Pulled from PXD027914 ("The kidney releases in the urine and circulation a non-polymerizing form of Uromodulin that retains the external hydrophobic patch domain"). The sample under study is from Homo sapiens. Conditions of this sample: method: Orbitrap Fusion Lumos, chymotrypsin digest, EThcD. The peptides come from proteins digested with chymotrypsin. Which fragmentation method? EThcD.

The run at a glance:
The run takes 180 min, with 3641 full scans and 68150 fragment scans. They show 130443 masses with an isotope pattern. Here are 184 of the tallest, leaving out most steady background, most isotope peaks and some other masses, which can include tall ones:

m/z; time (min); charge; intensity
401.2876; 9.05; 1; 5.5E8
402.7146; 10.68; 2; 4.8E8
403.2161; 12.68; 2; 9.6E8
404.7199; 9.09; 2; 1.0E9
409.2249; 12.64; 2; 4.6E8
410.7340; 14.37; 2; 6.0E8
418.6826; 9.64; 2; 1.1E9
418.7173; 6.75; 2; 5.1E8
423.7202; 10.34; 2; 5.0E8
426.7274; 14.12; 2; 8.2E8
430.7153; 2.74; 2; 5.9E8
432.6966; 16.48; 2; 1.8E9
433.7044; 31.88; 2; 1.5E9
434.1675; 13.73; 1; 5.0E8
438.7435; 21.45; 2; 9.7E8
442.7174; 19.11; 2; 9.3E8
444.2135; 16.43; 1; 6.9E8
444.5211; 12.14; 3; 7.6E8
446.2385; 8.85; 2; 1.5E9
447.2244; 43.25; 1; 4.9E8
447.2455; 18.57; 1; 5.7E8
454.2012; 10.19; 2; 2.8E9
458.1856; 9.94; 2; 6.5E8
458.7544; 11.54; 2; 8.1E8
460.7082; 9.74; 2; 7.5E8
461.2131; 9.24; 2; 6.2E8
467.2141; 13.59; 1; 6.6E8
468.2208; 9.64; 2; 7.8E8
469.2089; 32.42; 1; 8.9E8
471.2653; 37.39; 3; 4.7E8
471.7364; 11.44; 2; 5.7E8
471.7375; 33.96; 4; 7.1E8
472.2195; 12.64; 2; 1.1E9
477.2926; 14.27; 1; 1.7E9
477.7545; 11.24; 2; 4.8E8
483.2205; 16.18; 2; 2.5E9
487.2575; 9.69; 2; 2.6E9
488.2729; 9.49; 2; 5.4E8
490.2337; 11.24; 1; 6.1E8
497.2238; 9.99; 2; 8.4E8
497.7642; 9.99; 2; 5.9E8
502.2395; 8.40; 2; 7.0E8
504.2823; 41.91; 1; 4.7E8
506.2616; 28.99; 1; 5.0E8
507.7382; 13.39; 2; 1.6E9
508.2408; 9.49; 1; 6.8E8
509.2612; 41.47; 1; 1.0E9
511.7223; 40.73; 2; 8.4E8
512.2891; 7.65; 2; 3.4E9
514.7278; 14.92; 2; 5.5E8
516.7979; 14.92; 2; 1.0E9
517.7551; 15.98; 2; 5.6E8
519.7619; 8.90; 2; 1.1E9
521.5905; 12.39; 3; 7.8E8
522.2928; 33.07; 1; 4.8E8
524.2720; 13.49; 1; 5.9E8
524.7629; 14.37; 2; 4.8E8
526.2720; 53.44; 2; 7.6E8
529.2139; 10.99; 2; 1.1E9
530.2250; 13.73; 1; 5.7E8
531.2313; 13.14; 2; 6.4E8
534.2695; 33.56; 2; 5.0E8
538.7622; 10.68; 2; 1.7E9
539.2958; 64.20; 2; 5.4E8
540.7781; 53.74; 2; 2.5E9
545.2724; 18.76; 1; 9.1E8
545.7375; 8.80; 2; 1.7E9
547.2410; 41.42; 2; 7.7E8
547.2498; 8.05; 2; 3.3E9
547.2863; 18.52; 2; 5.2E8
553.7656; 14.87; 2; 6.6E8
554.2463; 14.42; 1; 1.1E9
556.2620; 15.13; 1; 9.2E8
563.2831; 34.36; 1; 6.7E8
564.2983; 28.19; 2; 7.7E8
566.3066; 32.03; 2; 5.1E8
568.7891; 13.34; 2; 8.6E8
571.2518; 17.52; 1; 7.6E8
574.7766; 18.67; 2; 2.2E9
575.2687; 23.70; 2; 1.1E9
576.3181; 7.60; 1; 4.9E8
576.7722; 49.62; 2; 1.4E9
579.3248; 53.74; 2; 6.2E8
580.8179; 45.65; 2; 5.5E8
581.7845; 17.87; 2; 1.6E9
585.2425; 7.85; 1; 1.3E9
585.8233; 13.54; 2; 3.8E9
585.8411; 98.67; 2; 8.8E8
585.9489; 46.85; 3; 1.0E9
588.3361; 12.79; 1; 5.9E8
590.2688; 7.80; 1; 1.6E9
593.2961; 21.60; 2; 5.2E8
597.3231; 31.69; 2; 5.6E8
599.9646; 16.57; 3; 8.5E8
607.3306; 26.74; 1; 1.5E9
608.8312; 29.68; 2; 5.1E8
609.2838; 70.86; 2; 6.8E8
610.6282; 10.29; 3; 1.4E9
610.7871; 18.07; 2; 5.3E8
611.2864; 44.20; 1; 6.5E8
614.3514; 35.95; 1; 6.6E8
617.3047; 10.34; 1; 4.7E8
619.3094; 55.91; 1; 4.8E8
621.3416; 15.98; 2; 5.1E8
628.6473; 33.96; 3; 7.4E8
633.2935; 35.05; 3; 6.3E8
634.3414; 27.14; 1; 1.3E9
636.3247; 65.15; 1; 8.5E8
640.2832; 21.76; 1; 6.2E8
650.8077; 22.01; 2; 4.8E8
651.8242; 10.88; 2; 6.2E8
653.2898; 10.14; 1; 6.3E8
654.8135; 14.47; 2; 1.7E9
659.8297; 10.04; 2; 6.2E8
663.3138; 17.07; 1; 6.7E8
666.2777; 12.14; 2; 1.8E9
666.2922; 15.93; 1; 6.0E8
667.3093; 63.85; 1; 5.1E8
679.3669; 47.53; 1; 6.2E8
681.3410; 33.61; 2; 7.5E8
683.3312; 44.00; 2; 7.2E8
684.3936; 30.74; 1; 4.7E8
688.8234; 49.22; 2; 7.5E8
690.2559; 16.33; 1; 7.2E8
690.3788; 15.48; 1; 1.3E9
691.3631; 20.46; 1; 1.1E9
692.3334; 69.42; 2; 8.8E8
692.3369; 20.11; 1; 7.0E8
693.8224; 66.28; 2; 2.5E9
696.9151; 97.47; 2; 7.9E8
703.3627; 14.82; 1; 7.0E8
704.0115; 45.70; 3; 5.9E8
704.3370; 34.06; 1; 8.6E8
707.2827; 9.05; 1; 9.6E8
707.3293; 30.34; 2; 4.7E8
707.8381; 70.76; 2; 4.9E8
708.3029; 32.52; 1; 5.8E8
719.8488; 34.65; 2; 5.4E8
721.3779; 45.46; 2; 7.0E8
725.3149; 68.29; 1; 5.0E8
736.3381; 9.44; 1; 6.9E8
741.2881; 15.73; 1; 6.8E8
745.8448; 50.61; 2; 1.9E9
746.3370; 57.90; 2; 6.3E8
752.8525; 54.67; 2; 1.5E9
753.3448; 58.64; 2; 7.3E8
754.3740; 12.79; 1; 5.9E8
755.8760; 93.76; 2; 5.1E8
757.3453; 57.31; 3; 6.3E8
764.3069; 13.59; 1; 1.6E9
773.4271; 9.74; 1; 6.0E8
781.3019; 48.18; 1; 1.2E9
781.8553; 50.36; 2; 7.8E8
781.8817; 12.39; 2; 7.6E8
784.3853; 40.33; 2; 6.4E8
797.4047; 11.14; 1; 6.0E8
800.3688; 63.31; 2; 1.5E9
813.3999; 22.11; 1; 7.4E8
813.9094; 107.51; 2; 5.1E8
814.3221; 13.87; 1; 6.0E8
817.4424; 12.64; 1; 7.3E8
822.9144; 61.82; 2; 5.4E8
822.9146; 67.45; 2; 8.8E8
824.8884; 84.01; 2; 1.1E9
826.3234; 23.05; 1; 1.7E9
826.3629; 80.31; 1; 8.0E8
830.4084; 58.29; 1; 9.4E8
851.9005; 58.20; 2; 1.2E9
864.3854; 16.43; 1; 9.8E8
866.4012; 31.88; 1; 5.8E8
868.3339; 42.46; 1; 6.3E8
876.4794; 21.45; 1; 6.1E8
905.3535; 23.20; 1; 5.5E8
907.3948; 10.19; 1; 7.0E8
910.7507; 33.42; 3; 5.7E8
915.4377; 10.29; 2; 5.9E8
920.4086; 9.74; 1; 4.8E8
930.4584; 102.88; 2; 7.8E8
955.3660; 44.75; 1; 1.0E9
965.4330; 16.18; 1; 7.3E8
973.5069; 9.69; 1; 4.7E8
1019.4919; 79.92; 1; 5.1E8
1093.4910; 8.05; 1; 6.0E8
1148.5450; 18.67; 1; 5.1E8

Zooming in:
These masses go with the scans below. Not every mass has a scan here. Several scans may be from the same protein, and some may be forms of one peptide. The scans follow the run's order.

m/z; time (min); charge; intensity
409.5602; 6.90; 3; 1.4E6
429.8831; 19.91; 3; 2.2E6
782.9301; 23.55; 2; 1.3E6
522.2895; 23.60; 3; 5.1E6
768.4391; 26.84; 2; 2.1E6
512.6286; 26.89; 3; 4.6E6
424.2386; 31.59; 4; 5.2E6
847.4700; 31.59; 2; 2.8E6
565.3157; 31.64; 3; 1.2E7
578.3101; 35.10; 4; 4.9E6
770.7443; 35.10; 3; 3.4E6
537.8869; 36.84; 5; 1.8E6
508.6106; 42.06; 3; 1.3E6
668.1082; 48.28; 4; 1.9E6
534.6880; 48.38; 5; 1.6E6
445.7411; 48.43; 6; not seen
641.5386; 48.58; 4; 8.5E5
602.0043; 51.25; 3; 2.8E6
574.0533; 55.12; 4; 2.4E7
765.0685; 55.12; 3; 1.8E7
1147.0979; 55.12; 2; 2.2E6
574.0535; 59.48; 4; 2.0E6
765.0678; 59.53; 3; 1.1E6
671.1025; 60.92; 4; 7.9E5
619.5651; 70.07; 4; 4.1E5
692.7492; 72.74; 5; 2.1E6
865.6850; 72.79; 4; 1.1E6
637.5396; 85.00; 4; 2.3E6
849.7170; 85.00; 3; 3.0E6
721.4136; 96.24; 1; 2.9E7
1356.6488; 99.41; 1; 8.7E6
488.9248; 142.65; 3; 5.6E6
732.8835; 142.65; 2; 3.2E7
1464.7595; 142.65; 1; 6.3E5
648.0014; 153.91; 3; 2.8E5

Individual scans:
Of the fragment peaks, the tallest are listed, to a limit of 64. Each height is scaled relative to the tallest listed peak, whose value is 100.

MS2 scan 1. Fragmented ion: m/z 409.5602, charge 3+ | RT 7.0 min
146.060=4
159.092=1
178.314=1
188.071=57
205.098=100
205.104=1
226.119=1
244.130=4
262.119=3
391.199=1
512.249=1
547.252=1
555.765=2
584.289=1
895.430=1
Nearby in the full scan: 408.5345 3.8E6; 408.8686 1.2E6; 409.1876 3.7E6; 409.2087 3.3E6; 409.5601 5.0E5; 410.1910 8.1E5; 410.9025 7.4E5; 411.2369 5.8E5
Marked peaks: no assignments
Sequence: LKGSGSKHLHY
Assignment confidence: 0.60
Other possibilities: another sequence or form - 0.40
From: Lysosomal protective protein (CTSA, P10619), if the peptide is right

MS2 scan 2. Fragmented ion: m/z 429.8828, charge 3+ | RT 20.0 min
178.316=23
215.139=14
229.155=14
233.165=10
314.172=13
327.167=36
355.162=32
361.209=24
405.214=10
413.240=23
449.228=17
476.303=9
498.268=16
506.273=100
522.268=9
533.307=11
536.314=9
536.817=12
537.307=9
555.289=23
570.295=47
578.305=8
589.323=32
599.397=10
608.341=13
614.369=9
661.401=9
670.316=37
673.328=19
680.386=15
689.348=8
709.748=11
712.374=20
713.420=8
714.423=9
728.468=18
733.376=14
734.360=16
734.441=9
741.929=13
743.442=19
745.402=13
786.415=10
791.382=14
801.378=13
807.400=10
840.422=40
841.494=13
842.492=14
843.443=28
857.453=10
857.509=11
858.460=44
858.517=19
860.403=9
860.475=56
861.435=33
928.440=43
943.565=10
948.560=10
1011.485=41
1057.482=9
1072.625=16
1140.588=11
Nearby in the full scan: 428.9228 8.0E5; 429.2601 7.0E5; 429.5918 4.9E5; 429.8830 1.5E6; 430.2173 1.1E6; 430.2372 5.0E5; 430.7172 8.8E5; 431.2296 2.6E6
Marked peaks:
- 570.295: c11^2
- 928.440: z9
- 1011.485: c10
- 840.422: c8
- 670.316: c6
- 361.209: c3
- 555.289: c5
- 449.228: z4
- 498.268: c4
- 734.360: z7
- 791.382: z8
- 215.139: b2
- 807.400: y8
- 1057.482: z10
- 522.268: y5
Sequence: ITEHGDLGNGKF
Assignment confidence: 0.99
Other possibilities: none close
From: F-actin-capping protein subunit alpha-2 (CAPZA2, P47755)

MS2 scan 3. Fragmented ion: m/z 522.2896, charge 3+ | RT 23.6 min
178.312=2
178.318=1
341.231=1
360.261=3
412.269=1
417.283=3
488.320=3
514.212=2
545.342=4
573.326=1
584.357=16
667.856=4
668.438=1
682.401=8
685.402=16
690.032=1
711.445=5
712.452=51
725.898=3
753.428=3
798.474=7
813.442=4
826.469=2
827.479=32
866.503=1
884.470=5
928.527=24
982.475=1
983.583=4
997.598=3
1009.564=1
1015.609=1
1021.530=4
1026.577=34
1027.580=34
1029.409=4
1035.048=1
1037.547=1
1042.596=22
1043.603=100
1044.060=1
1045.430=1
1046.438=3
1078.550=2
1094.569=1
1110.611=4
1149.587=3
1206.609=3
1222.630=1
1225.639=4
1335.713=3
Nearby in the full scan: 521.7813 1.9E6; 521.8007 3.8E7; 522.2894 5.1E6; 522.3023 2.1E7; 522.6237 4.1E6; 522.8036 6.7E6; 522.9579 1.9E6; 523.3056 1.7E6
Marked peaks:
- 682.401: c7
- 884.470: z8
- 545.342: c6
- 667.856: z13^2
- 1110.611: c11
- 813.442: c8
- 1225.639: c12
- 1021.530: z9
- 1149.587: z11
- 1335.713: z13+H
- 753.428: z7
- 417.283: c4
- 725.898: c14^2
- 360.261: c3
- 1206.609: z12
- 488.320: c5
- 1078.550: z10
- 1009.564: c10
- 1094.569: y10
- 1222.630: y12
- 573.326: y5
- 1037.547: y9
- 341.231: z3
Sequence: TIKGAGHMVPTDKPL
Assignment confidence: 0.99
Other possibilities: none close
From: Lysosomal protective protein (CTSA, P10619)

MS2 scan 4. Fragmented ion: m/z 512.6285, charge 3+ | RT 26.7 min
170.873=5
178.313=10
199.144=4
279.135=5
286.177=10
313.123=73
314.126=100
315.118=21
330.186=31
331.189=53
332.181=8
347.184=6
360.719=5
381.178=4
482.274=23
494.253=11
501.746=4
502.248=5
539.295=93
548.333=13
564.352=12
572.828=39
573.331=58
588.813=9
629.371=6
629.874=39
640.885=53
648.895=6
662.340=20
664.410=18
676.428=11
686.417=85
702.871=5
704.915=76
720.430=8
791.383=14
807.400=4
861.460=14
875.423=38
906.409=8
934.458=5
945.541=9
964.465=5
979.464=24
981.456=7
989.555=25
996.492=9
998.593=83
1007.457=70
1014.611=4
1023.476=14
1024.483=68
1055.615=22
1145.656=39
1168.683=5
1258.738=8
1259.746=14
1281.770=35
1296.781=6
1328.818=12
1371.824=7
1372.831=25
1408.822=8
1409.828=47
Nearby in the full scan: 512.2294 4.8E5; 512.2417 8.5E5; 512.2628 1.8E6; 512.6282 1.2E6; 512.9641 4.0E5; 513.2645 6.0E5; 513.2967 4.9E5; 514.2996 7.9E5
Marked peaks:
- 539.295: c5
- 686.417: c12^2
- 998.593: z8
- 704.915: z12^2
- 573.331: c10^2
- 640.885: z11^2
- 1409.828: z12+H
- 1145.656: c10
- 629.874: c11^2
- 1281.770: z11+H
- 989.555: c9
- 482.274: c4
- 1055.615: z9
- 861.460: c8
- 548.333: z4
- 564.352: y4
- 676.428: z5
- 1258.738: c11
- 1408.822: z12
- 1371.824: c12
- 1296.781: y11
- 648.895: y11^2
- 1168.683: y10
- 1014.611: y8
Sequence: (-17.03)-QQKPGQPPKRLIY
Assignment confidence: 0.99
Other possibilities: none close

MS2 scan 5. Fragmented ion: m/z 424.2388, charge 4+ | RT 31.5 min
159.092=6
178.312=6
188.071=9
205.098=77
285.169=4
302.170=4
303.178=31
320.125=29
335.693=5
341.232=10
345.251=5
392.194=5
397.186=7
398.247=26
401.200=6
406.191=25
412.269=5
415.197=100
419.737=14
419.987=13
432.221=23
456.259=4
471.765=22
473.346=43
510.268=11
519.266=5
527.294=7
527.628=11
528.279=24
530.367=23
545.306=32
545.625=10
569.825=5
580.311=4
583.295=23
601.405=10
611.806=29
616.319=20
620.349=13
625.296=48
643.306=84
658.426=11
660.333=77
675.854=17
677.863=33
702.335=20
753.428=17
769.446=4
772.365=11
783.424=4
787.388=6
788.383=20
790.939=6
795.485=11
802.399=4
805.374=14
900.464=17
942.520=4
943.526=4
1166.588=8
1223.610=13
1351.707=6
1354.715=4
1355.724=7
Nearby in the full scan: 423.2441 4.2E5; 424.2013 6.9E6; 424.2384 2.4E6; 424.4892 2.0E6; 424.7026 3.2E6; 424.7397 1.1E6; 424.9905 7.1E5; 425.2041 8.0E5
Compared with scan 3, the neutral mass is about 129.08 Da heavier. Shared peaks include that scan's z3 and z7. Moved by the same mass: that scan's c8 to 942.520 (c9 here), c12 to 1354.715 (c13 here).
Marked peaks:
- 473.346: c4
- 677.863: c13^2
- 611.806: z12^2
- 398.247: c8^2
- 530.367: c5
- 583.295: z11^2
- 471.765: c9^2
- 900.464: z8
- 753.428: z7
- 675.854: z13^2
- 419.737: parent-H2O^4
- 1223.610: z12+H
- 620.349: c12^2
- 419.987: parent-H2O^4 isotope
- 658.426: c7
- 795.485: c8
- 527.628: c15^3 isotope
- 341.232: z3
- 601.405: c6
- 1166.588: z11+H
- 527.294: c15^3
- 1351.707: z13+H
- 569.825: c11^2
- 345.251: c3
- 519.266: z9^2
- 335.693: y6^2
- 769.446: y7
- 943.526: c9 isotope
- 456.259: z4
- 942.520: c9
- 1354.715: c13
Sequence: LTIKGAGHM(+15.99)VPTDKPL
Assignment confidence: 0.99
Other possibilities: none close
From: Lysosomal protective protein (CTSA, P10619)

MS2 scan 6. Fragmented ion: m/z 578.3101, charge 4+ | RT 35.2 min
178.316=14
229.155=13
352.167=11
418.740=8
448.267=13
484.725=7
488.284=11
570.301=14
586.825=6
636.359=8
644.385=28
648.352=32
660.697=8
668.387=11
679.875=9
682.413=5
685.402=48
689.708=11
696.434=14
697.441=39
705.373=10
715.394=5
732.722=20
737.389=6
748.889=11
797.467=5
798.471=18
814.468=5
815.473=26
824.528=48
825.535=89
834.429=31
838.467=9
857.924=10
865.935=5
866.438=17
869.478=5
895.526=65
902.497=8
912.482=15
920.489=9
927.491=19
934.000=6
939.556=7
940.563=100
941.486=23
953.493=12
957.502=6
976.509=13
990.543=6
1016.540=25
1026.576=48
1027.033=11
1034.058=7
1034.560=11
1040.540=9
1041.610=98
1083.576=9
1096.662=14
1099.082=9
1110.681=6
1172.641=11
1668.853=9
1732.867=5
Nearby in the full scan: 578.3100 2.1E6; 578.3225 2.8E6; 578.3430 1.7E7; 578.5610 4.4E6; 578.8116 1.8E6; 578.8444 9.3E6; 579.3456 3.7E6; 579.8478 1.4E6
Marked peaks:
- 648.352: c12^2
- 834.429: z15^2
- 644.385: c6
- 815.473: z7
- 1016.540: z9
- 732.722: c20^3
- 912.482: z16^2
- 570.301: c11^2
- 976.509: z18^2
- 953.493: c9
- 1172.641: z10
- 1027.033: z19^2
- 689.708: c19^3
- 1034.560: c19^2 isotope
- 488.284: c5
- 748.889: c14^2
- 705.373: c13^2
- 920.489: y16^2
- 679.875: z12^2
- 838.467: c8
- 1668.853: z15+H
- 1083.576: z20^2
- 660.697: c18^3
- 902.497: z8
- 636.359: z11^2
- 1034.058: c19^2
- 990.543: c18^2
- 586.825: z10^2
- 934.000: c17^2
- 737.389: z13^2
- 869.478: c16^2
Sequence: QITAGRHGDSVRNSKIEISEL
Assignment confidence: 0.99
Other possibilities: none close
From: Keratin, type II cytoskeletal 1 (KRT1, P04264) (or a close relative), a common contaminant

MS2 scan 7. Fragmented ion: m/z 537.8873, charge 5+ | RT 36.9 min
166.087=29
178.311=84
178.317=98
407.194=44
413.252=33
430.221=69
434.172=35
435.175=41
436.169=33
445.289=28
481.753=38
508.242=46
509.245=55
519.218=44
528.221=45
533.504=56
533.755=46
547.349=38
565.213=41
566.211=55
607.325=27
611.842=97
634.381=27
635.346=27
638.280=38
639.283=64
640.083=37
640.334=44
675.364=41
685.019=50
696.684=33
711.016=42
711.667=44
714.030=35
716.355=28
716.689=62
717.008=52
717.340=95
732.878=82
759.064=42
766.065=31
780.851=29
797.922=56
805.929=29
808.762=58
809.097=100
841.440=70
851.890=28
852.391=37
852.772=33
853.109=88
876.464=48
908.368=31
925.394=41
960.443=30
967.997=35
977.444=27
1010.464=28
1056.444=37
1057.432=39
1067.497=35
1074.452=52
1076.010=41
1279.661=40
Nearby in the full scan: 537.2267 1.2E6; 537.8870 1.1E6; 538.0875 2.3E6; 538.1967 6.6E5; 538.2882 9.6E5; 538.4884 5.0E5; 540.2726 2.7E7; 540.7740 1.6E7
Marked peaks:
- 809.097: c21^3 isotope
- 611.842: c11^2
- 853.109: z22^3 isotope
- 732.878: z12^2
- 841.440: c15^2
- 808.762: c21^3
- 797.922: c14^2
- 685.019: c18^3
- 675.364: z11^2
- 547.349: z4
- 714.030: c19^3
- 852.772: z22^3
- 413.252: c4
- 766.065: c20^3
- 166.087: y1
- 716.355: b13-H2O^2
- 634.381: z5
Sequence: LQPGSPRKPPM(+15.99)DEKSLEESRKIF
Assignment confidence: 0.99
Other possibilities: none close
From: Glutathione S-transferase A2 (GSTA2, P09210)

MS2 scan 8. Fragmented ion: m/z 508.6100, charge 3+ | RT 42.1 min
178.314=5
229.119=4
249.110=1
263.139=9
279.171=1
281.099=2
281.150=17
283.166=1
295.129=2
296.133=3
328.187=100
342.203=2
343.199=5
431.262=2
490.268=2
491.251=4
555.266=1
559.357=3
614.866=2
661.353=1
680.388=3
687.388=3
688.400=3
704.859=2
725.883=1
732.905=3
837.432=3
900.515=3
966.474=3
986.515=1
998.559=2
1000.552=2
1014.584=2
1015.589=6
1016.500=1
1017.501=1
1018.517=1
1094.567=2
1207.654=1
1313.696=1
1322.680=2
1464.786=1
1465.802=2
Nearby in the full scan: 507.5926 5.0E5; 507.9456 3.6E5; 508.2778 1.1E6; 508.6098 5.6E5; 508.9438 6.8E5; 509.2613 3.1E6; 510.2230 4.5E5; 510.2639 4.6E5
Marked peaks:
- 966.474: z8
- 688.400: c6
- 559.357: c5
- 680.388: c12^2
- 837.432: z7
- 687.388: c6-H
- 614.866: c11^2
- 1322.680: z11
- 1094.567: z9
- 431.262: c4
- 1207.654: z10
Sequence: GKDIKEKALIDMY
Assignment confidence: 0.90
Other possibilities: none close
From: Glutathione S-transferase A2 (GSTA2, P09210)

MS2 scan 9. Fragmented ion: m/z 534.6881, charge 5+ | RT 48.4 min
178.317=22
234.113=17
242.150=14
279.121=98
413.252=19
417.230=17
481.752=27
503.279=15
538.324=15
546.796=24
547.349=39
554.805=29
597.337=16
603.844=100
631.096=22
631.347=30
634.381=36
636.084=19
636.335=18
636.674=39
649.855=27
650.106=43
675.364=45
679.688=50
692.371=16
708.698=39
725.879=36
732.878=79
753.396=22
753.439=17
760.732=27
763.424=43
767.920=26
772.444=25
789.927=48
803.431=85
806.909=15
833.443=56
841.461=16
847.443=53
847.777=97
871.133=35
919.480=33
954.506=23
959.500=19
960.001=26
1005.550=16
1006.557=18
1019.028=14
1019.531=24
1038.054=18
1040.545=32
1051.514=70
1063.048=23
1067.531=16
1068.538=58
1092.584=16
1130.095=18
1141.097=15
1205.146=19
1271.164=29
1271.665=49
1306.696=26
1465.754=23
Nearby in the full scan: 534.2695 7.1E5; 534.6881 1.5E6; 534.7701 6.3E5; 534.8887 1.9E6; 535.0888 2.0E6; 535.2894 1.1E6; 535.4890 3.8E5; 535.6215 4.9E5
Compared with scan 7, this peptide measures about 16.00 Da lighter. Recurring here: that scan's c4, z4, z5, z11^2 and z12^2. Shifted by that mass, divided by the ion's charge: scan 7's c11^2 to 603.844, c14^2 to 789.927, c15^2 to 833.443, c18^3 to 679.688, c19^3 to 708.698.
Marked peaks:
- 603.844: c11^2
- 847.777: z22^3 isotope
- 803.431: c21^3
- 732.878: z12^2
- 833.443: c15^2
- 847.443: z22^3
- 679.688: c18^3
- 789.927: c14^2
- 675.364: z11^2
- 763.424: z6
- 636.674: c17^3
- 708.698: c19^3
- 547.349: z4
- 634.381: z5
- 725.879: c13^2
- 554.805: y9^2
- 760.732: c20^3
- 960.001: z16^2 isotope
- 546.796: z9^2
- 1019.531: c18^2 isotope
- 954.506: c17^2
- 1465.754: z12+H
- 753.396: z19^3
- 959.500: z16^2
- 413.252: c4
- 1006.557: z8+H
- 753.439: c7
- 597.337: c6
- 1005.550: z8
- 1092.584: z9
- 503.279: z8^2
- 538.324: c10^2
- 1019.028: c18^2
- 242.150: b2
Sequence: LQPGSPRKPPMDEKSLEESRKIF
Assignment confidence: 0.99
Other possibilities: none close
From: Glutathione S-transferase A2 (GSTA2, P09210)

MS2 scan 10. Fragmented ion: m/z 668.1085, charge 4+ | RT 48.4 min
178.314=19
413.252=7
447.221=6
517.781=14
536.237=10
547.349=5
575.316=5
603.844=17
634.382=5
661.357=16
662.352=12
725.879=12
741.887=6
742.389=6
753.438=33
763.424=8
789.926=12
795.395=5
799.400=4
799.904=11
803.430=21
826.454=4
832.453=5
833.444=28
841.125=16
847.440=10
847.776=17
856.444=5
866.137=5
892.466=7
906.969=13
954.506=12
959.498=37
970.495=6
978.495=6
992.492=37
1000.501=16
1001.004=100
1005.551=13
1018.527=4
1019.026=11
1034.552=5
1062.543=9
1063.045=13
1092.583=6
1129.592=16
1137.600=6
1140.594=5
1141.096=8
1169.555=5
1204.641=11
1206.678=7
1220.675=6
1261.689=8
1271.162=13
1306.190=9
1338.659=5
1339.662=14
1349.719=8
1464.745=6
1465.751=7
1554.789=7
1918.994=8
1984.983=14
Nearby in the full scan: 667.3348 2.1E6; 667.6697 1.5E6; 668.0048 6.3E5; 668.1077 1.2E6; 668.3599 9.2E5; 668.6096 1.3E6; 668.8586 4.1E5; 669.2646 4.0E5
The same neutral mass as scan 9, in a different charge state and at about the same time. The peaks in common include scan 9's c21^3, z4, z5, z6, z8, z9, z16^2 and z22^3.
Marked peaks:
- 959.498: z16^2
- 753.438: c7
- 833.444: c15^2
- 803.430: c21^3
- 603.844: c11^2
- 847.776: z22^3 isotope
- 841.125: c22^3
- 661.357: c12^2
- 1129.592: z19^2
- 1005.551: z8
- 1063.045: c19^2 isotope
- 725.879: c13^2
- 789.926: c14^2
- 954.506: c17^2
- 1019.026: c18^2
- 1204.641: c21^2
- 847.440: z22^3
- 1062.543: c19^2
- 1918.994: z16+H
- 1141.096: c20^2 isotope
- 1349.719: z11
- 763.424: z6
- 413.252: c4
- 1465.751: z12+H
- 1206.678: c11
- 892.466: z7
- 1220.675: z10
- 1464.745: z12
- 1092.583: z9
- 1137.600: y19^2
- 1140.594: c20^2
- 547.349: z4
- 634.382: z5
Sequence: LQPGSPRKPPMDEKSLEESRKIF
Assignment confidence: 0.99
Other possibilities: none close
From: Glutathione S-transferase A2 (GSTA2, P09210)

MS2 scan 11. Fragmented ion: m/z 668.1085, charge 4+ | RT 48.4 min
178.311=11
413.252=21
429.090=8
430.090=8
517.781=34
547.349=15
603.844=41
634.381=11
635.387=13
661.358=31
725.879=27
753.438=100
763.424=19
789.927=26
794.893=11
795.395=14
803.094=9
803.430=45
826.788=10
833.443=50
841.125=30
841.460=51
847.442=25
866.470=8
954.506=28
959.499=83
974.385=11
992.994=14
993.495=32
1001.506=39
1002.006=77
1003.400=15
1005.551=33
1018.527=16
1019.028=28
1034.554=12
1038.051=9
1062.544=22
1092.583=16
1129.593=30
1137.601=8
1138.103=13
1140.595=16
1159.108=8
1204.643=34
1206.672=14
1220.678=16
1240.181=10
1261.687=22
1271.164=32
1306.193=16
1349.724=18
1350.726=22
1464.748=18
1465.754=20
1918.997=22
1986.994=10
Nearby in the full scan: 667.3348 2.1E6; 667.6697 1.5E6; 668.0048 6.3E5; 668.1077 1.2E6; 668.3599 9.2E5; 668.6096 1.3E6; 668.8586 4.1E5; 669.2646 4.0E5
The same precursor as scan 10 and at about the same time. Shared peaks include scan 10's z8, z9, z10, z11, z12, z16^2, z19^2 and z22^3.
Marked peaks:
- 753.438: c7
- 959.499: z16^2
- 1002.006: b18-NH3^2
- 841.460: c22^3 isotope
- 833.443: c15^2
- 803.430: c21^3
- 603.844: c11^2
- 1001.506: b18-H2O^2
- 1204.643: c21^2
- 1005.551: z8
- 661.358: c12^2
- 1129.593: z19^2
- 841.125: c22^3
- 1019.028: c18^2
- 954.506: c17^2
- 725.879: c13^2
- 789.927: c14^2
- 847.442: z22^3
- 1918.997: z16+H
- 1062.544: c19^2
- 1350.726: z11+H
- 413.252: c4
- 1465.754: z12+H
- 763.424: z6
- 1349.724: z11
- 1464.748: z12
- 1092.583: z9
- 1220.678: z10
- 1140.595: c20^2
- 547.349: z4
- 1206.672: c11
- 635.387: z5+H
- 1138.103: y19^2 isotope
- 634.381: z5
- 1137.601: y19^2
Sequence: LQPGSPRKPPMDEKSLEESRKIF
Assignment confidence: 0.99
Other possibilities: none close
From: Glutathione S-transferase A2 (GSTA2, P09210)

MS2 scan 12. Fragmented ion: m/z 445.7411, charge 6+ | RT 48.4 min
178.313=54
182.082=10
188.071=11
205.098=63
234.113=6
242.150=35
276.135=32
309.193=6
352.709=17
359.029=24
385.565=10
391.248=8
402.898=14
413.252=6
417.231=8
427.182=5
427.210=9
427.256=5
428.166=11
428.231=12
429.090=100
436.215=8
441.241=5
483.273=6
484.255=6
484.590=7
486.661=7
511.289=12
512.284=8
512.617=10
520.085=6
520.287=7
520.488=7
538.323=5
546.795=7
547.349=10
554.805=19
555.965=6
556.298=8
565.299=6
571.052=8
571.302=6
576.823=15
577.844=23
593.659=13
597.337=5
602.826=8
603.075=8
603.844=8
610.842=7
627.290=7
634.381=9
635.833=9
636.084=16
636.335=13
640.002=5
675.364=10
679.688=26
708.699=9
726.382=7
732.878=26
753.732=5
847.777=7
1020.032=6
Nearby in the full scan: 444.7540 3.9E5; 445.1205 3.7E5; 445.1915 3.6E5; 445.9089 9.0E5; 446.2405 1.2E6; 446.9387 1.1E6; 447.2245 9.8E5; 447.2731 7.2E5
Same neutral mass as scan 9, at another charge and at about the same time. Shared peaks include that scan's c18^3, c19^3, y9^2, z4, z5, z9^2, z11^2 and z12^2.
Marked peaks:
- 242.150: b2
- 679.688: c18^3
- 732.878: z12^2
- 554.805: y9^2
- 402.898: c11^3
- 593.659: c16^3
- 511.289: y8^2
- 547.349: z4
- 675.364: z11^2
- 634.381: z5
- 708.699: c19^3
- 603.844: c11^2
- 391.248: z3
- 556.298: c15^3 isotope
- 484.590: c13^3 isotope
- 546.795: z9^2
- 610.842: z10^2
- 413.252: c4
- 555.965: c15^3
- 484.255: c13^3
- 538.323: c10^2
- 640.002: z16^3
- 441.241: c12^3
- 597.337: c6
Sequence: LQPGSPRKPPMDEKSLEESRKIF
Assignment confidence: 0.99
Other possibilities: none close
From: Glutathione S-transferase A2 (GSTA2, P09210)

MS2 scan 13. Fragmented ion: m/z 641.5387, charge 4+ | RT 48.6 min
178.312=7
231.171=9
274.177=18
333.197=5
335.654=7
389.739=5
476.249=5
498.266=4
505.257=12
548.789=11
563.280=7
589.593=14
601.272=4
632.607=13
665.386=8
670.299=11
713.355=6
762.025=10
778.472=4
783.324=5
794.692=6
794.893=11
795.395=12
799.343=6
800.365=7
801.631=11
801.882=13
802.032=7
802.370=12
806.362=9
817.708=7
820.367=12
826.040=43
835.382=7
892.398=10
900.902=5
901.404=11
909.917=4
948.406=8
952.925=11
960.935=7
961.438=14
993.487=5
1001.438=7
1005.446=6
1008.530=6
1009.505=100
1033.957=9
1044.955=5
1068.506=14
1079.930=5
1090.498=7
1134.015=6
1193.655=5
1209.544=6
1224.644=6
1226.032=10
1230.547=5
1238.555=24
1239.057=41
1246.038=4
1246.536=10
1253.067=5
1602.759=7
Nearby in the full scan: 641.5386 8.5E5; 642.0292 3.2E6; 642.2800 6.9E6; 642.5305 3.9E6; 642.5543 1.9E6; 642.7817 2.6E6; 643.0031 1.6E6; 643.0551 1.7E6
Marked peaks: no assignments
Sequence: no peptide assigned

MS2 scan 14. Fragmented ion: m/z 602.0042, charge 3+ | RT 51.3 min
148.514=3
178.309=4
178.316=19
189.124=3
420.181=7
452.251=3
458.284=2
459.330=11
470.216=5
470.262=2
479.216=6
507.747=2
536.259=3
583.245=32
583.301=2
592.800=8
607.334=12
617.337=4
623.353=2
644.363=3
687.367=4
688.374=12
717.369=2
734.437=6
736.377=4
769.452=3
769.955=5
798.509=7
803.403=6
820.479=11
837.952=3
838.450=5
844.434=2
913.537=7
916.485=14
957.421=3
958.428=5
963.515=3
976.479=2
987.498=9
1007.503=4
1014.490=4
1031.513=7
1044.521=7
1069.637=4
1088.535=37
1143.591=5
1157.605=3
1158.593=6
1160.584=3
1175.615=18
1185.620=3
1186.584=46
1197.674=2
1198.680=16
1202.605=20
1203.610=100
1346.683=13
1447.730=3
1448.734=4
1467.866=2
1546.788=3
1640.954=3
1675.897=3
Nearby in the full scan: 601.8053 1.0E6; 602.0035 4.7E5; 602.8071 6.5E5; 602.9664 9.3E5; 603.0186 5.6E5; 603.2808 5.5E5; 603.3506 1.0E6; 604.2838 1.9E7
Marked peaks:
- 1198.680: c10
- 1346.683: z11
- 607.334: z5
- 820.479: c14^2
- 459.330: c4
- 913.537: c8
- 798.509: c7
- 734.437: c12^2
- 838.450: z14^2 isotope
- 769.955: c13^2
- 1069.637: c9
- 617.337: y10^2
- 736.377: z6
- 1448.734: z12+H
- 1007.503: z8
- 837.952: z14^2
- 1546.788: z13
- 1447.730: z12
- 1675.897: z14+H
- 623.353: y5
- 1197.674: c10-H
- 1467.866: c12
Sequence: LKVTEPLDRERIATY
Assignment confidence: 0.99
Other possibilities: none close
From: Cadherin-1 (CDH1, P12830)

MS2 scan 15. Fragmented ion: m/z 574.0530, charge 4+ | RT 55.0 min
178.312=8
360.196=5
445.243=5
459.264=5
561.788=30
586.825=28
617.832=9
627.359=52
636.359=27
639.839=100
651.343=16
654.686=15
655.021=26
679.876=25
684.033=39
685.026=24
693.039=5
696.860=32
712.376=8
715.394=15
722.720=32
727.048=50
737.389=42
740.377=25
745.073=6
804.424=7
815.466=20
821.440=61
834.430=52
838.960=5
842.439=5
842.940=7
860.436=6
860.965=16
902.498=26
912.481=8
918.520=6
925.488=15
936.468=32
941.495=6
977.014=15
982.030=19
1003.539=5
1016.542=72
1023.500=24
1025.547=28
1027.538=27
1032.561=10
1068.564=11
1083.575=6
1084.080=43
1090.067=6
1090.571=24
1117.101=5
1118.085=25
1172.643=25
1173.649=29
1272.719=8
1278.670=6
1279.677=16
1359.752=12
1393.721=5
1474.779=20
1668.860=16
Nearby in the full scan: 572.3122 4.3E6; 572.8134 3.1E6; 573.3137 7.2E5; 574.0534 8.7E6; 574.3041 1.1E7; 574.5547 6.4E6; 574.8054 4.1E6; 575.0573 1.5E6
Against scan 6, this peptide measures about 17.03 Da lighter. The peaks in common include scan 6's z10, z10^2, z11^2, z12^2, z13^2, z15^2, z16^2 and z20^2. Shifted by that mass, divided by the ion's charge: scan 6's c6 to 627.359, c8 to 821.440, c9 to 936.468, c11^2 to 561.788, c12^2 to 639.839.
Marked peaks:
- 639.839: c12^2
- 1016.542: z9
- 821.440: c8
- 627.359: c6
- 834.430: z15^2
- 727.048: c20^3
- 737.389: z13^2
- 684.033: c19^3
- 936.468: c9
- 722.720: z20^3
- 696.860: c13^2
- 561.788: c11^2
- 1173.649: z10+H
- 1025.547: c19^2
- 586.825: z10^2
- 636.359: z11^2
- 655.021: c18^3
- 902.498: z8
- 740.377: c14^2
- 679.876: z12^2
- 1172.643: z10
- 685.026: z19^3
- 1023.500: c10
- 1474.779: z13+H
- 815.466: z7
- 982.030: c18^2
- 860.965: c16^2
- 651.343: z18^3
- 1668.860: z15+H
- 925.488: c17^2
- 1359.752: z12+H
- 1032.561: y9
- 912.481: z16^2
- 1272.719: z11+H
- 842.940: y15^2 isotope
- 1090.067: c20^2
- 1278.670: c12
- 1083.575: z20^2
- 918.520: y8
- 445.243: z4
- 842.439: y15^2
Sequence: (-17.03)-QITAGRHGDSVRNSKIEISEL
Assignment confidence: 0.99
Other possibilities: none close
From: Keratin, type II cytoskeletal 1 (KRT1, P04264) (or a close relative), a common contaminant

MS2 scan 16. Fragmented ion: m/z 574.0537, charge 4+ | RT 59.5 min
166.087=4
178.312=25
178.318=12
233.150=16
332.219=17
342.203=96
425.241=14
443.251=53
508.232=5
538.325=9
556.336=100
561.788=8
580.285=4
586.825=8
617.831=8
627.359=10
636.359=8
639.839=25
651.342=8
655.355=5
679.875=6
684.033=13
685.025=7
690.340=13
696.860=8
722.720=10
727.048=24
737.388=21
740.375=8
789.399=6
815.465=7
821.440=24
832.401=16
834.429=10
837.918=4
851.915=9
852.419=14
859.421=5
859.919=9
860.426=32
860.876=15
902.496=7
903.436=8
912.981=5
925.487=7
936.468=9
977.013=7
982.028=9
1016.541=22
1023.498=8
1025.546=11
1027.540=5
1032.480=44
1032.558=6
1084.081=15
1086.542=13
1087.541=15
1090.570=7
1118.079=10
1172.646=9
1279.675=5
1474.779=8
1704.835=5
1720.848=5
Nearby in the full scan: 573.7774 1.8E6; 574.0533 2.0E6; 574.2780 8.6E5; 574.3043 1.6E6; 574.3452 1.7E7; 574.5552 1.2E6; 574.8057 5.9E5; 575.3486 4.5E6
Same precursor as scan 15, but 5 min later. Shared peaks include that scan's z10^2, z11^2, z12^2, z13^2, z15^2, z18^3, z19^3 and z20^3.
Marked peaks:
- 443.251: y4-H2O
- 639.839: c12^2
- 727.048: c20^3
- 821.440: c8
- 1016.541: z9
- 737.388: z13^2
- 684.033: c19^3
- 1025.546: c19^2
- 722.720: z20^3
- 627.359: c6
- 834.429: z15^2
- 982.028: c18^2
- 1172.646: z10
- 936.468: c9
- 740.375: c14^2
- 696.860: c13^2
- 561.788: c11^2
- 1023.498: c10
- 636.359: z11^2
- 651.342: z18^3
- 1474.779: z13+H
- 586.825: z10^2
- 925.487: c17^2
- 685.025: z19^3
- 815.465: z7
- 902.496: z8
- 1032.558: y9
- 679.875: z12^2
Sequence: (-17.03)-QITAGRHGDSVRNSKIEISEL
Assignment confidence: 0.99
Other possibilities: none close
From: Keratin, type II cytoskeletal 1 (KRT1, P04264) (or a close relative), a common contaminant

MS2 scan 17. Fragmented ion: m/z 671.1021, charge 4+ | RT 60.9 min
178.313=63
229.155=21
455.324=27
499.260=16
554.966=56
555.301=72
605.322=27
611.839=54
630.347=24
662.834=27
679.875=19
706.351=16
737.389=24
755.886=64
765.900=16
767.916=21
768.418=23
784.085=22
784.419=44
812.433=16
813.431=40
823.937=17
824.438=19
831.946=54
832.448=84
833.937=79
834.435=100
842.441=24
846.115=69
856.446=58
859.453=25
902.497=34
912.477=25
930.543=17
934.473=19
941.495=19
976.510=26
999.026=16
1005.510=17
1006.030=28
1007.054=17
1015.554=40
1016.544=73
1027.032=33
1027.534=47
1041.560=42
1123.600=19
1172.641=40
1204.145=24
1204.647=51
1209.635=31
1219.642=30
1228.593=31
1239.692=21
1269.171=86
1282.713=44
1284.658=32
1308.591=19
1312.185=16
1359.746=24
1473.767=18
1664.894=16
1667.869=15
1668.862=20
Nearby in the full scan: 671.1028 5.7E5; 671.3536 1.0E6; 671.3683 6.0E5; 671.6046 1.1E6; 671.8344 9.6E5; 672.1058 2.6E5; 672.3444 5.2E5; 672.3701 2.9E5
Relative to scan 6, this peptide measures about 371.17 Da heavier. Shared peaks include scan 6's z9, z10, z12^2, z13^2, z15^2, z16^2, z18^2 and z19^2. Shifted by that mass, divided by the ion's charge: that scan's c5 to 859.453 (c8 here), c6 to 1015.554 (c9 here), c8 to 1209.635 (c11 here), c11^2 to 755.886 (c14^2 here), c12^2 to 833.937 (c15^2 here).
Marked peaks:
- 834.435: z15^2
- 833.937: c15^2
- 1016.544: z9
- 846.115: z23^3
- 755.886: c14^2
- 856.446: c23^3
- 1204.647: z22^2 isotope
- 1027.534: z19^2 isotope
- 784.419: c21^3
- 1172.641: z10
- 813.431: c22^3
- 1015.554: c9
- 902.497: z8
- 1027.032: z19^2
- 1209.635: c11
- 1219.642: c22^2
- 605.322: c11^2
- 662.834: c12^2
- 976.510: z18^2
- 912.477: z16^2
- 859.453: c8
- 1204.145: z22^2
- 630.347: c5
- 737.389: z13^2
- 1359.746: z12+H
- 1668.862: z15+H
- 934.473: c17^2
- 679.875: z12^2
- 1473.767: z13
- 706.351: c13^2
- 765.900: z14^2
Sequence: EELQITAGRHGDSVRNSKIEISEL
Assignment confidence: 0.99
Other possibilities: none close
From: Keratin, type II cytoskeletal 1 (KRT1, P04264) (or a close relative), a common contaminant

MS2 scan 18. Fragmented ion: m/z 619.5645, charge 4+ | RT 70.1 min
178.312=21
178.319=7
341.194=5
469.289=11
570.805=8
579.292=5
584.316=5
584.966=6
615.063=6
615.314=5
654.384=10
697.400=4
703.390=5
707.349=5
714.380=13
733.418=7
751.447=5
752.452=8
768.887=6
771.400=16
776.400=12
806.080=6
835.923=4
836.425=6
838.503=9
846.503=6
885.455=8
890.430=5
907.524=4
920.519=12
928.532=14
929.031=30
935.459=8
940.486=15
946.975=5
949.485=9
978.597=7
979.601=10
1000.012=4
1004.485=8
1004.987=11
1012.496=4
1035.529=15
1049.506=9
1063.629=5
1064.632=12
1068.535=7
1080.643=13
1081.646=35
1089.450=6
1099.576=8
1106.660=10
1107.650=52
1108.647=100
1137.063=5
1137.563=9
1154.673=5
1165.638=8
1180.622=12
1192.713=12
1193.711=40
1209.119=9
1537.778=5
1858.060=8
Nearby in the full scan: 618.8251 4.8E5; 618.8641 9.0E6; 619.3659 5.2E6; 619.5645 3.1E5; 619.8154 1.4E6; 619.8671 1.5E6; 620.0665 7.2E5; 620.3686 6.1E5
Marked peaks:
- 771.400: c14^2
- 940.486: c8
- 1035.529: c19^2
- 714.380: c13^2
- 776.400: c21^3
- 469.289: c4
- 1004.987: z18^2 isotope
- 949.485: c17^2
- 1137.563: z20^2 isotope
- 1049.506: z9
- 570.805: c10^2
- 935.459: z8
- 885.455: c16^2
- 1099.576: c20^2
- 1004.485: z18^2
- 1068.535: z19^2
- 836.425: c15^2 isotope
- 615.063: parent-H2O^4
- 584.966: b16^3
- 768.887: z14^2
- 707.349: z6
- 890.430: z16^2
- 946.975: z17^2
- 579.292: z5
- 1137.063: z20^2
- 341.194: c3
- 584.316: c5
- 1537.778: z14+H
- 615.314: parent-NH3^4
- 1012.496: y18^2
- 1000.012: c18^2
- 835.923: c15^2
- 697.400: c6
Sequence: VSHKDIQDSLTVSNEVQTAKEF
Assignment confidence: 0.99
Other possibilities: none close
From: F-actin-capping protein subunit alpha-2 (CAPZA2, P47755)

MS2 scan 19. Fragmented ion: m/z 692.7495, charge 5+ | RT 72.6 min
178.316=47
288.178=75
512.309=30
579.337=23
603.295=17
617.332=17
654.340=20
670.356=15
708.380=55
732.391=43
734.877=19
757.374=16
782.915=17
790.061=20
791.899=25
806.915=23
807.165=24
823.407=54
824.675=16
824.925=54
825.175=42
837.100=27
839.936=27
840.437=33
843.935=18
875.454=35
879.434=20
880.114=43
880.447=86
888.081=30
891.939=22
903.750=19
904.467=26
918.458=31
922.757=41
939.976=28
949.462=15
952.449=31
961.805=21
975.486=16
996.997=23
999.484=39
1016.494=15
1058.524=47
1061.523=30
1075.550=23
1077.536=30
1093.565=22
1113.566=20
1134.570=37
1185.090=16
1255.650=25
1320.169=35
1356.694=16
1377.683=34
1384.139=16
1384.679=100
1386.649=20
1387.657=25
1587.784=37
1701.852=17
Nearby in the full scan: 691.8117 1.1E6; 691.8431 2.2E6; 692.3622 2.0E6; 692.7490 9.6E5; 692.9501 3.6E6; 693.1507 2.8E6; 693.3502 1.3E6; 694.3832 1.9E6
Marked peaks:
- 880.447: z8+H
- 288.178: c2
- 708.380: c5
- 823.407: c6
- 1058.524: z27^3
- 880.114: z23^3
- 732.391: c11^2
- 999.484: z18^2
- 875.454: c14^2
- 840.437: c13^2 isotope
- 952.449: c7
- 918.458: z24^3
- 1061.523: c17^2
- 1077.536: z19^2
- 939.976: c15^2
- 839.936: c13^2
- 837.100: z22^3
- 791.899: z14^2
- 1075.550: c27^3
- 996.997: c16^2
- 579.337: c4
- 1093.565: z10
- 891.939: z16^2
- 879.434: z8
- 790.061: c19^3
- 654.340: c10^2
- 734.877: z13^2
- 782.915: c12^2
- 670.356: z12^2
Sequence: RNKYEDEINKRTNAENEFVTIKKDVDGAY
Assignment confidence: 0.99
Other possibilities: none close
From: Keratin, type II cytoskeletal 1 (KRT1, P04264) (or a close relative), a common contaminant

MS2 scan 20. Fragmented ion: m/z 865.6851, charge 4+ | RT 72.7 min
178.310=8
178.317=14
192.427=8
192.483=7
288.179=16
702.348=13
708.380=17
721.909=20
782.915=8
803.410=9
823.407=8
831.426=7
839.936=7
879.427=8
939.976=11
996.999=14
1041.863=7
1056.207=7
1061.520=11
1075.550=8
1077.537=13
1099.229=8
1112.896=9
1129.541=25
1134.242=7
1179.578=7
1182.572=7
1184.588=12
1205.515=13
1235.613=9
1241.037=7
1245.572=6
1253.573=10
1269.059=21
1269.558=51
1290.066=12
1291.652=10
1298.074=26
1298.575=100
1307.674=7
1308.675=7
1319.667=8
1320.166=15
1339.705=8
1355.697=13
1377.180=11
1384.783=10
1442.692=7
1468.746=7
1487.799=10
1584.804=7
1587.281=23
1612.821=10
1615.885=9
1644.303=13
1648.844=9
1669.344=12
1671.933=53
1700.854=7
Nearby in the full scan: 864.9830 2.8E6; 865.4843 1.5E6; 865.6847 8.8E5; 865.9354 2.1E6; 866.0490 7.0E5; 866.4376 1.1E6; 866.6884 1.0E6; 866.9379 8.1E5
Same neutral mass as scan 19, at another charge and at about the same time. The peaks in common include that scan's c12^2, c13^2, c15^2, c16^2, c17^2, c27^3, z8 and z19^2.
Marked peaks:
- 1587.281: z27^2
- 708.380: c5
- 288.179: c2
- 1320.166: z23^2 isotope
- 996.999: c16^2
- 1644.303: z28^2
- 1077.537: z19^2
- 1184.588: c19^2
- 1061.520: c17^2
- 1377.180: z24^2
- 939.976: c15^2
- 1291.652: c21^2
- 1612.821: c27^2
- 1075.550: c27^3
- 1319.667: z23^2
- 1339.705: z12
- 879.427: z8
- 782.915: c12^2
- 823.407: c6
- 1099.229: c28^3
- 831.426: b13^2
- 1468.746: z13
- 1308.675: c10 isotope
- 1179.578: c9
- 839.936: c13^2
- 1307.674: c10
Sequence: RNKYEDEINKRTNAENEFVTIKKDVDGAY
Assignment confidence: 0.99
Other possibilities: none close
From: Keratin, type II cytoskeletal 1 (KRT1, P04264) (or a close relative), a common contaminant

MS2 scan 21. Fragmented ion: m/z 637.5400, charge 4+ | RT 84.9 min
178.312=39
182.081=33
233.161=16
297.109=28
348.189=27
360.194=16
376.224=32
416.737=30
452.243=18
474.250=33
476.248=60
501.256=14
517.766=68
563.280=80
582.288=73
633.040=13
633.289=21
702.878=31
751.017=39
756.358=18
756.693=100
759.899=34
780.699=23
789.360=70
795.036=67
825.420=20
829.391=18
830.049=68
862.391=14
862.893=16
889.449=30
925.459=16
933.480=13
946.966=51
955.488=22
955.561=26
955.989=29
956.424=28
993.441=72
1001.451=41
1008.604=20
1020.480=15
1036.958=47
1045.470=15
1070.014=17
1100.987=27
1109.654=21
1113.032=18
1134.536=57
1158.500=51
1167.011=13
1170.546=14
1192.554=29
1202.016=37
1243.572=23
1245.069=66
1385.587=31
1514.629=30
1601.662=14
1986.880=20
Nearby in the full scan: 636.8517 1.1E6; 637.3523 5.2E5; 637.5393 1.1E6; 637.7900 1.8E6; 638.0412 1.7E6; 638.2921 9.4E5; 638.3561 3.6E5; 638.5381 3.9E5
Marked peaks:
- 756.693: c19^3
- 563.280: c5
- 582.288: c10^2
- 993.441: z16^2
- 789.360: b20^3
- 517.766: c9^2
- 795.036: c20^3
- 476.248: c4
- 1134.536: c19^2
- 946.966: c16^2
- 1158.500: z19^2
- 1036.958: z17^2
- 1001.451: y16^2
- 751.017: b19^3
- 1202.016: z20^2
- 759.899: c13^2
- 182.081: y1
- 474.250: c8^2
- 1385.587: z11
- 702.878: c12^2
- 889.449: c15^2
- 1514.629: z12
- 416.737: c7^2
- 297.109: y2
- 1100.987: z18^2
- 348.189: c3
- 633.289: parent-NH3^4
- 825.420: c14^2
- 1986.880: z16+H
- 1070.014: c18^2
- 233.161: c2
- 360.194: c6^2
- 1020.480: c17^2
- 1601.662: z13
- 501.256: b13^3
- 633.040: parent-H2O^4
Sequence: KSDQSRLDSELKNMQDM(+15.99)VEDY
Assignment confidence: 0.99
Other possibilities: none close
From: Keratin, type II cytoskeletal 1 (KRT1, P04264) (or a close relative), a common contaminant

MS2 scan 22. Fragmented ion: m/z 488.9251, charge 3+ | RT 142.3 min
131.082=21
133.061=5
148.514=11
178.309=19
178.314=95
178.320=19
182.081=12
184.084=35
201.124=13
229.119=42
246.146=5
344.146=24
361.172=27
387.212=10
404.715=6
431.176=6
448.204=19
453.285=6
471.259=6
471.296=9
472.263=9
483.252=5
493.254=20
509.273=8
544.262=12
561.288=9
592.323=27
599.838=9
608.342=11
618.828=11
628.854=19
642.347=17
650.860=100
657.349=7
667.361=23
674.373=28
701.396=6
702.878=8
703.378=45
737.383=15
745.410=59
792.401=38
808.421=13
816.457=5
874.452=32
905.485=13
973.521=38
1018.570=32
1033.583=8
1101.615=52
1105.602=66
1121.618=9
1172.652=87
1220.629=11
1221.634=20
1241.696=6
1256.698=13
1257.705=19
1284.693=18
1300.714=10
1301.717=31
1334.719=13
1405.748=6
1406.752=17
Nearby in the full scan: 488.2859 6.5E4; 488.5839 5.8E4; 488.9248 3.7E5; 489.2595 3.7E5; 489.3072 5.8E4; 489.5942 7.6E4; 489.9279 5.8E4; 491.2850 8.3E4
Marked peaks:
- 650.860: c12^2
- 1172.652: c11
- 1105.602: z10
- 745.410: c7
- 1101.615: c10
- 229.119: b2
- 973.521: c9
- 792.401: z7
- 1018.570: z9
- 874.452: c8
- 674.373: c6
- 592.323: z5
- 361.172: c3
- 344.146: b3
- 667.361: z12^2
- 493.254: z4
- 1221.634: z11+H
- 448.204: c4
- 642.347: b12^2
- 737.383: y6
- 1334.719: z12+H
- 905.485: z8
- 201.124: a2
- 808.421: y7
- 544.262: b5
- 182.081: y1
- 1220.629: z11
- 618.828: y11^2
- 608.342: y5
- 1300.714: c12
- 1121.618: y10
- 561.288: c5
- 509.273: y4
- 657.349: b6
- 431.176: b4
- 404.715: y7^2
- 246.146: c2
- 483.252: parent-NH3^3
- 133.061: c1
Sequence: DLDSIIAEVKAQY
Assignment confidence: 0.99
Other possibilities: none close
From: Keratin, type II cytoskeletal 1 (KRT1, P04264) (or a close relative), a common contaminant

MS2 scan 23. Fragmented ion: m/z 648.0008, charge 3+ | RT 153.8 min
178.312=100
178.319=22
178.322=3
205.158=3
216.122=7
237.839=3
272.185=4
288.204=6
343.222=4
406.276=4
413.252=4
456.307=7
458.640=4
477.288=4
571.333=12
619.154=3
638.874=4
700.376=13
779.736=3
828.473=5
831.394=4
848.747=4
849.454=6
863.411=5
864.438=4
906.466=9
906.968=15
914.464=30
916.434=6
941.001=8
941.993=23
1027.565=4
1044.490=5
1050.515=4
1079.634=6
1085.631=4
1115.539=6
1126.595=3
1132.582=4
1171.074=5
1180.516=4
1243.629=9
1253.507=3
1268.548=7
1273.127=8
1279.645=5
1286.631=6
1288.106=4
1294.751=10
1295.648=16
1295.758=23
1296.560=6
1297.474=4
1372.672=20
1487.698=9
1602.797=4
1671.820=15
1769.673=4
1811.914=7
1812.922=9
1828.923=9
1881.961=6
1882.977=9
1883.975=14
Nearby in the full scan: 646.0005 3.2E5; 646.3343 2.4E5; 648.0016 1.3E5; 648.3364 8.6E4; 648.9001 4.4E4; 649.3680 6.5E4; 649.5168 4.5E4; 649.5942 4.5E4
Marked peaks:
- 1372.672: c12
- 906.968: z16^2 isotope
- 1671.820: c15
- 700.376: z6
- 571.333: z5
- 1812.922: z16 isotope
- 906.466: z16^2
- 1487.698: c13
- 1243.629: c11
- 456.307: z4
- 1811.914: z16
- 1115.539: c10
- 916.434: c8
- 288.204: y2
- 1044.490: c9
- 828.473: z7
- 1027.565: z9
- 343.222: z3
- 272.185: z2
Sequence: NDLEDALQQAKEDLARL
Assignment confidence: 0.99
Other possibilities: none close
From: Keratin, type II cytoskeletal 1 (KRT1, P04264) (or a close relative), a common contaminant

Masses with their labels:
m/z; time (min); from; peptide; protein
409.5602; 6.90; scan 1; LKGSGSKHLHY (uncertain); CTSA, if the peptide is right
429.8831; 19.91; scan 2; ITEHGDLGNGKF; CAPZA2
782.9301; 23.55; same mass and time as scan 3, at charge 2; TIKGAGHMVPTDKPL; CTSA
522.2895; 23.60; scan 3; TIKGAGHMVPTDKPL; CTSA
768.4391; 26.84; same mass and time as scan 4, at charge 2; (-17.03)-QQKPGQPPKRLIY; -
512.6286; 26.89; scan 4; (-17.03)-QQKPGQPPKRLIY; -
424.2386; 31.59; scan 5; LTIKGAGHM(+15.99)VPTDKPL; CTSA
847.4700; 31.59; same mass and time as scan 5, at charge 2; LTIKGAGHM(+15.99)VPTDKPL; CTSA
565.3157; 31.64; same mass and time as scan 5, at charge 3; LTIKGAGHM(+15.99)VPTDKPL; CTSA
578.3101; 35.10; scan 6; QITAGRHGDSVRNSKIEISEL; KRT1 (or a close relative), a contaminant
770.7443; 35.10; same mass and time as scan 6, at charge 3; QITAGRHGDSVRNSKIEISEL; KRT1 (or a close relative), a contaminant
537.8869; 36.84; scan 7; LQPGSPRKPPM(+15.99)DEKSLEESRKIF; GSTA2
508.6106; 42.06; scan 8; GKDIKEKALIDMY; GSTA2
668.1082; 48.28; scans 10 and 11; LQPGSPRKPPMDEKSLEESRKIF; GSTA2
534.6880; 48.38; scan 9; LQPGSPRKPPMDEKSLEESRKIF; GSTA2
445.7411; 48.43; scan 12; LQPGSPRKPPMDEKSLEESRKIF; GSTA2
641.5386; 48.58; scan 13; unlabelled; -
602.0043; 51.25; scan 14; LKVTEPLDRERIATY; CDH1
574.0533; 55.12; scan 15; (-17.03)-QITAGRHGDSVRNSKIEISEL; KRT1 (or a close relative), a contaminant
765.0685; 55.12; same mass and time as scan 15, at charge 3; (-17.03)-QITAGRHGDSVRNSKIEISEL; KRT1 (or a close relative), a contaminant
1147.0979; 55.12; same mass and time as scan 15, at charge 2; (-17.03)-QITAGRHGDSVRNSKIEISEL; KRT1 (or a close relative), a contaminant
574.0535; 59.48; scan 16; (-17.03)-QITAGRHGDSVRNSKIEISEL; KRT1 (or a close relative), a contaminant
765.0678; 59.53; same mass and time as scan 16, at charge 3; (-17.03)-QITAGRHGDSVRNSKIEISEL; KRT1 (or a close relative), a contaminant
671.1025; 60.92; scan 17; EELQITAGRHGDSVRNSKIEISEL; KRT1 (or a close relative), a contaminant
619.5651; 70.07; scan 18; VSHKDIQDSLTVSNEVQTAKEF; CAPZA2
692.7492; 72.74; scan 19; RNKYEDEINKRTNAENEFVTIKKDVDGAY; KRT1 (or a close relative), a contaminant
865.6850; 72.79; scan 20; RNKYEDEINKRTNAENEFVTIKKDVDGAY; KRT1 (or a close relative), a contaminant
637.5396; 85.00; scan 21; KSDQSRLDSELKNMQDM(+15.99)VEDY; KRT1 (or a close relative), a contaminant
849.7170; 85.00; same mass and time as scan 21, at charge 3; KSDQSRLDSELKNMQDM(+15.99)VEDY; KRT1 (or a close relative), a contaminant
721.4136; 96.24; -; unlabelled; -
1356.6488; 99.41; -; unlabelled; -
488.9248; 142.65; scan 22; DLDSIIAEVKAQY; KRT1 (or a close relative), a contaminant
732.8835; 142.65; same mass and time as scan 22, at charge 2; DLDSIIAEVKAQY; KRT1 (or a close relative), a contaminant
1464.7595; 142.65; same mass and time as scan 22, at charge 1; DLDSIIAEVKAQY; KRT1 (or a close relative), a contaminant
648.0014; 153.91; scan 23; NDLEDALQQAKEDLARL; KRT1 (or a close relative), a contaminant

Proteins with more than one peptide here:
- Scans 2 and 18: 2 peptides of F-actin-capping protein subunit alpha-2 (CAPZA2, P47755). These scans cover residues 76-87 and 207-228 of its 286 residues.
- Scans 3 and 5: 2 peptides of Lysosomal protective protein (CTSA, P10619). These scans cover residues 450-465 of its 480 residues. Scan 1 may belong here too.
- Scans 6, 15, 16, 17, 19, 20, 21, 22 and 23: 6 peptides of Keratin, type II cytoskeletal 1 (KRT1, P04264), a common contaminant. These scans cover residues 246-295, 346-358, 378-401 and 445-461 of its 644 residues. 1 of the peptides could also come from a close relative.
- Scans 7, 8, 9, 10, 11 and 12: 2 peptides of Glutathione S-transferase A2 (GSTA2, P09210). These scans cover residues 83-95 and 198-220 of its 222 residues.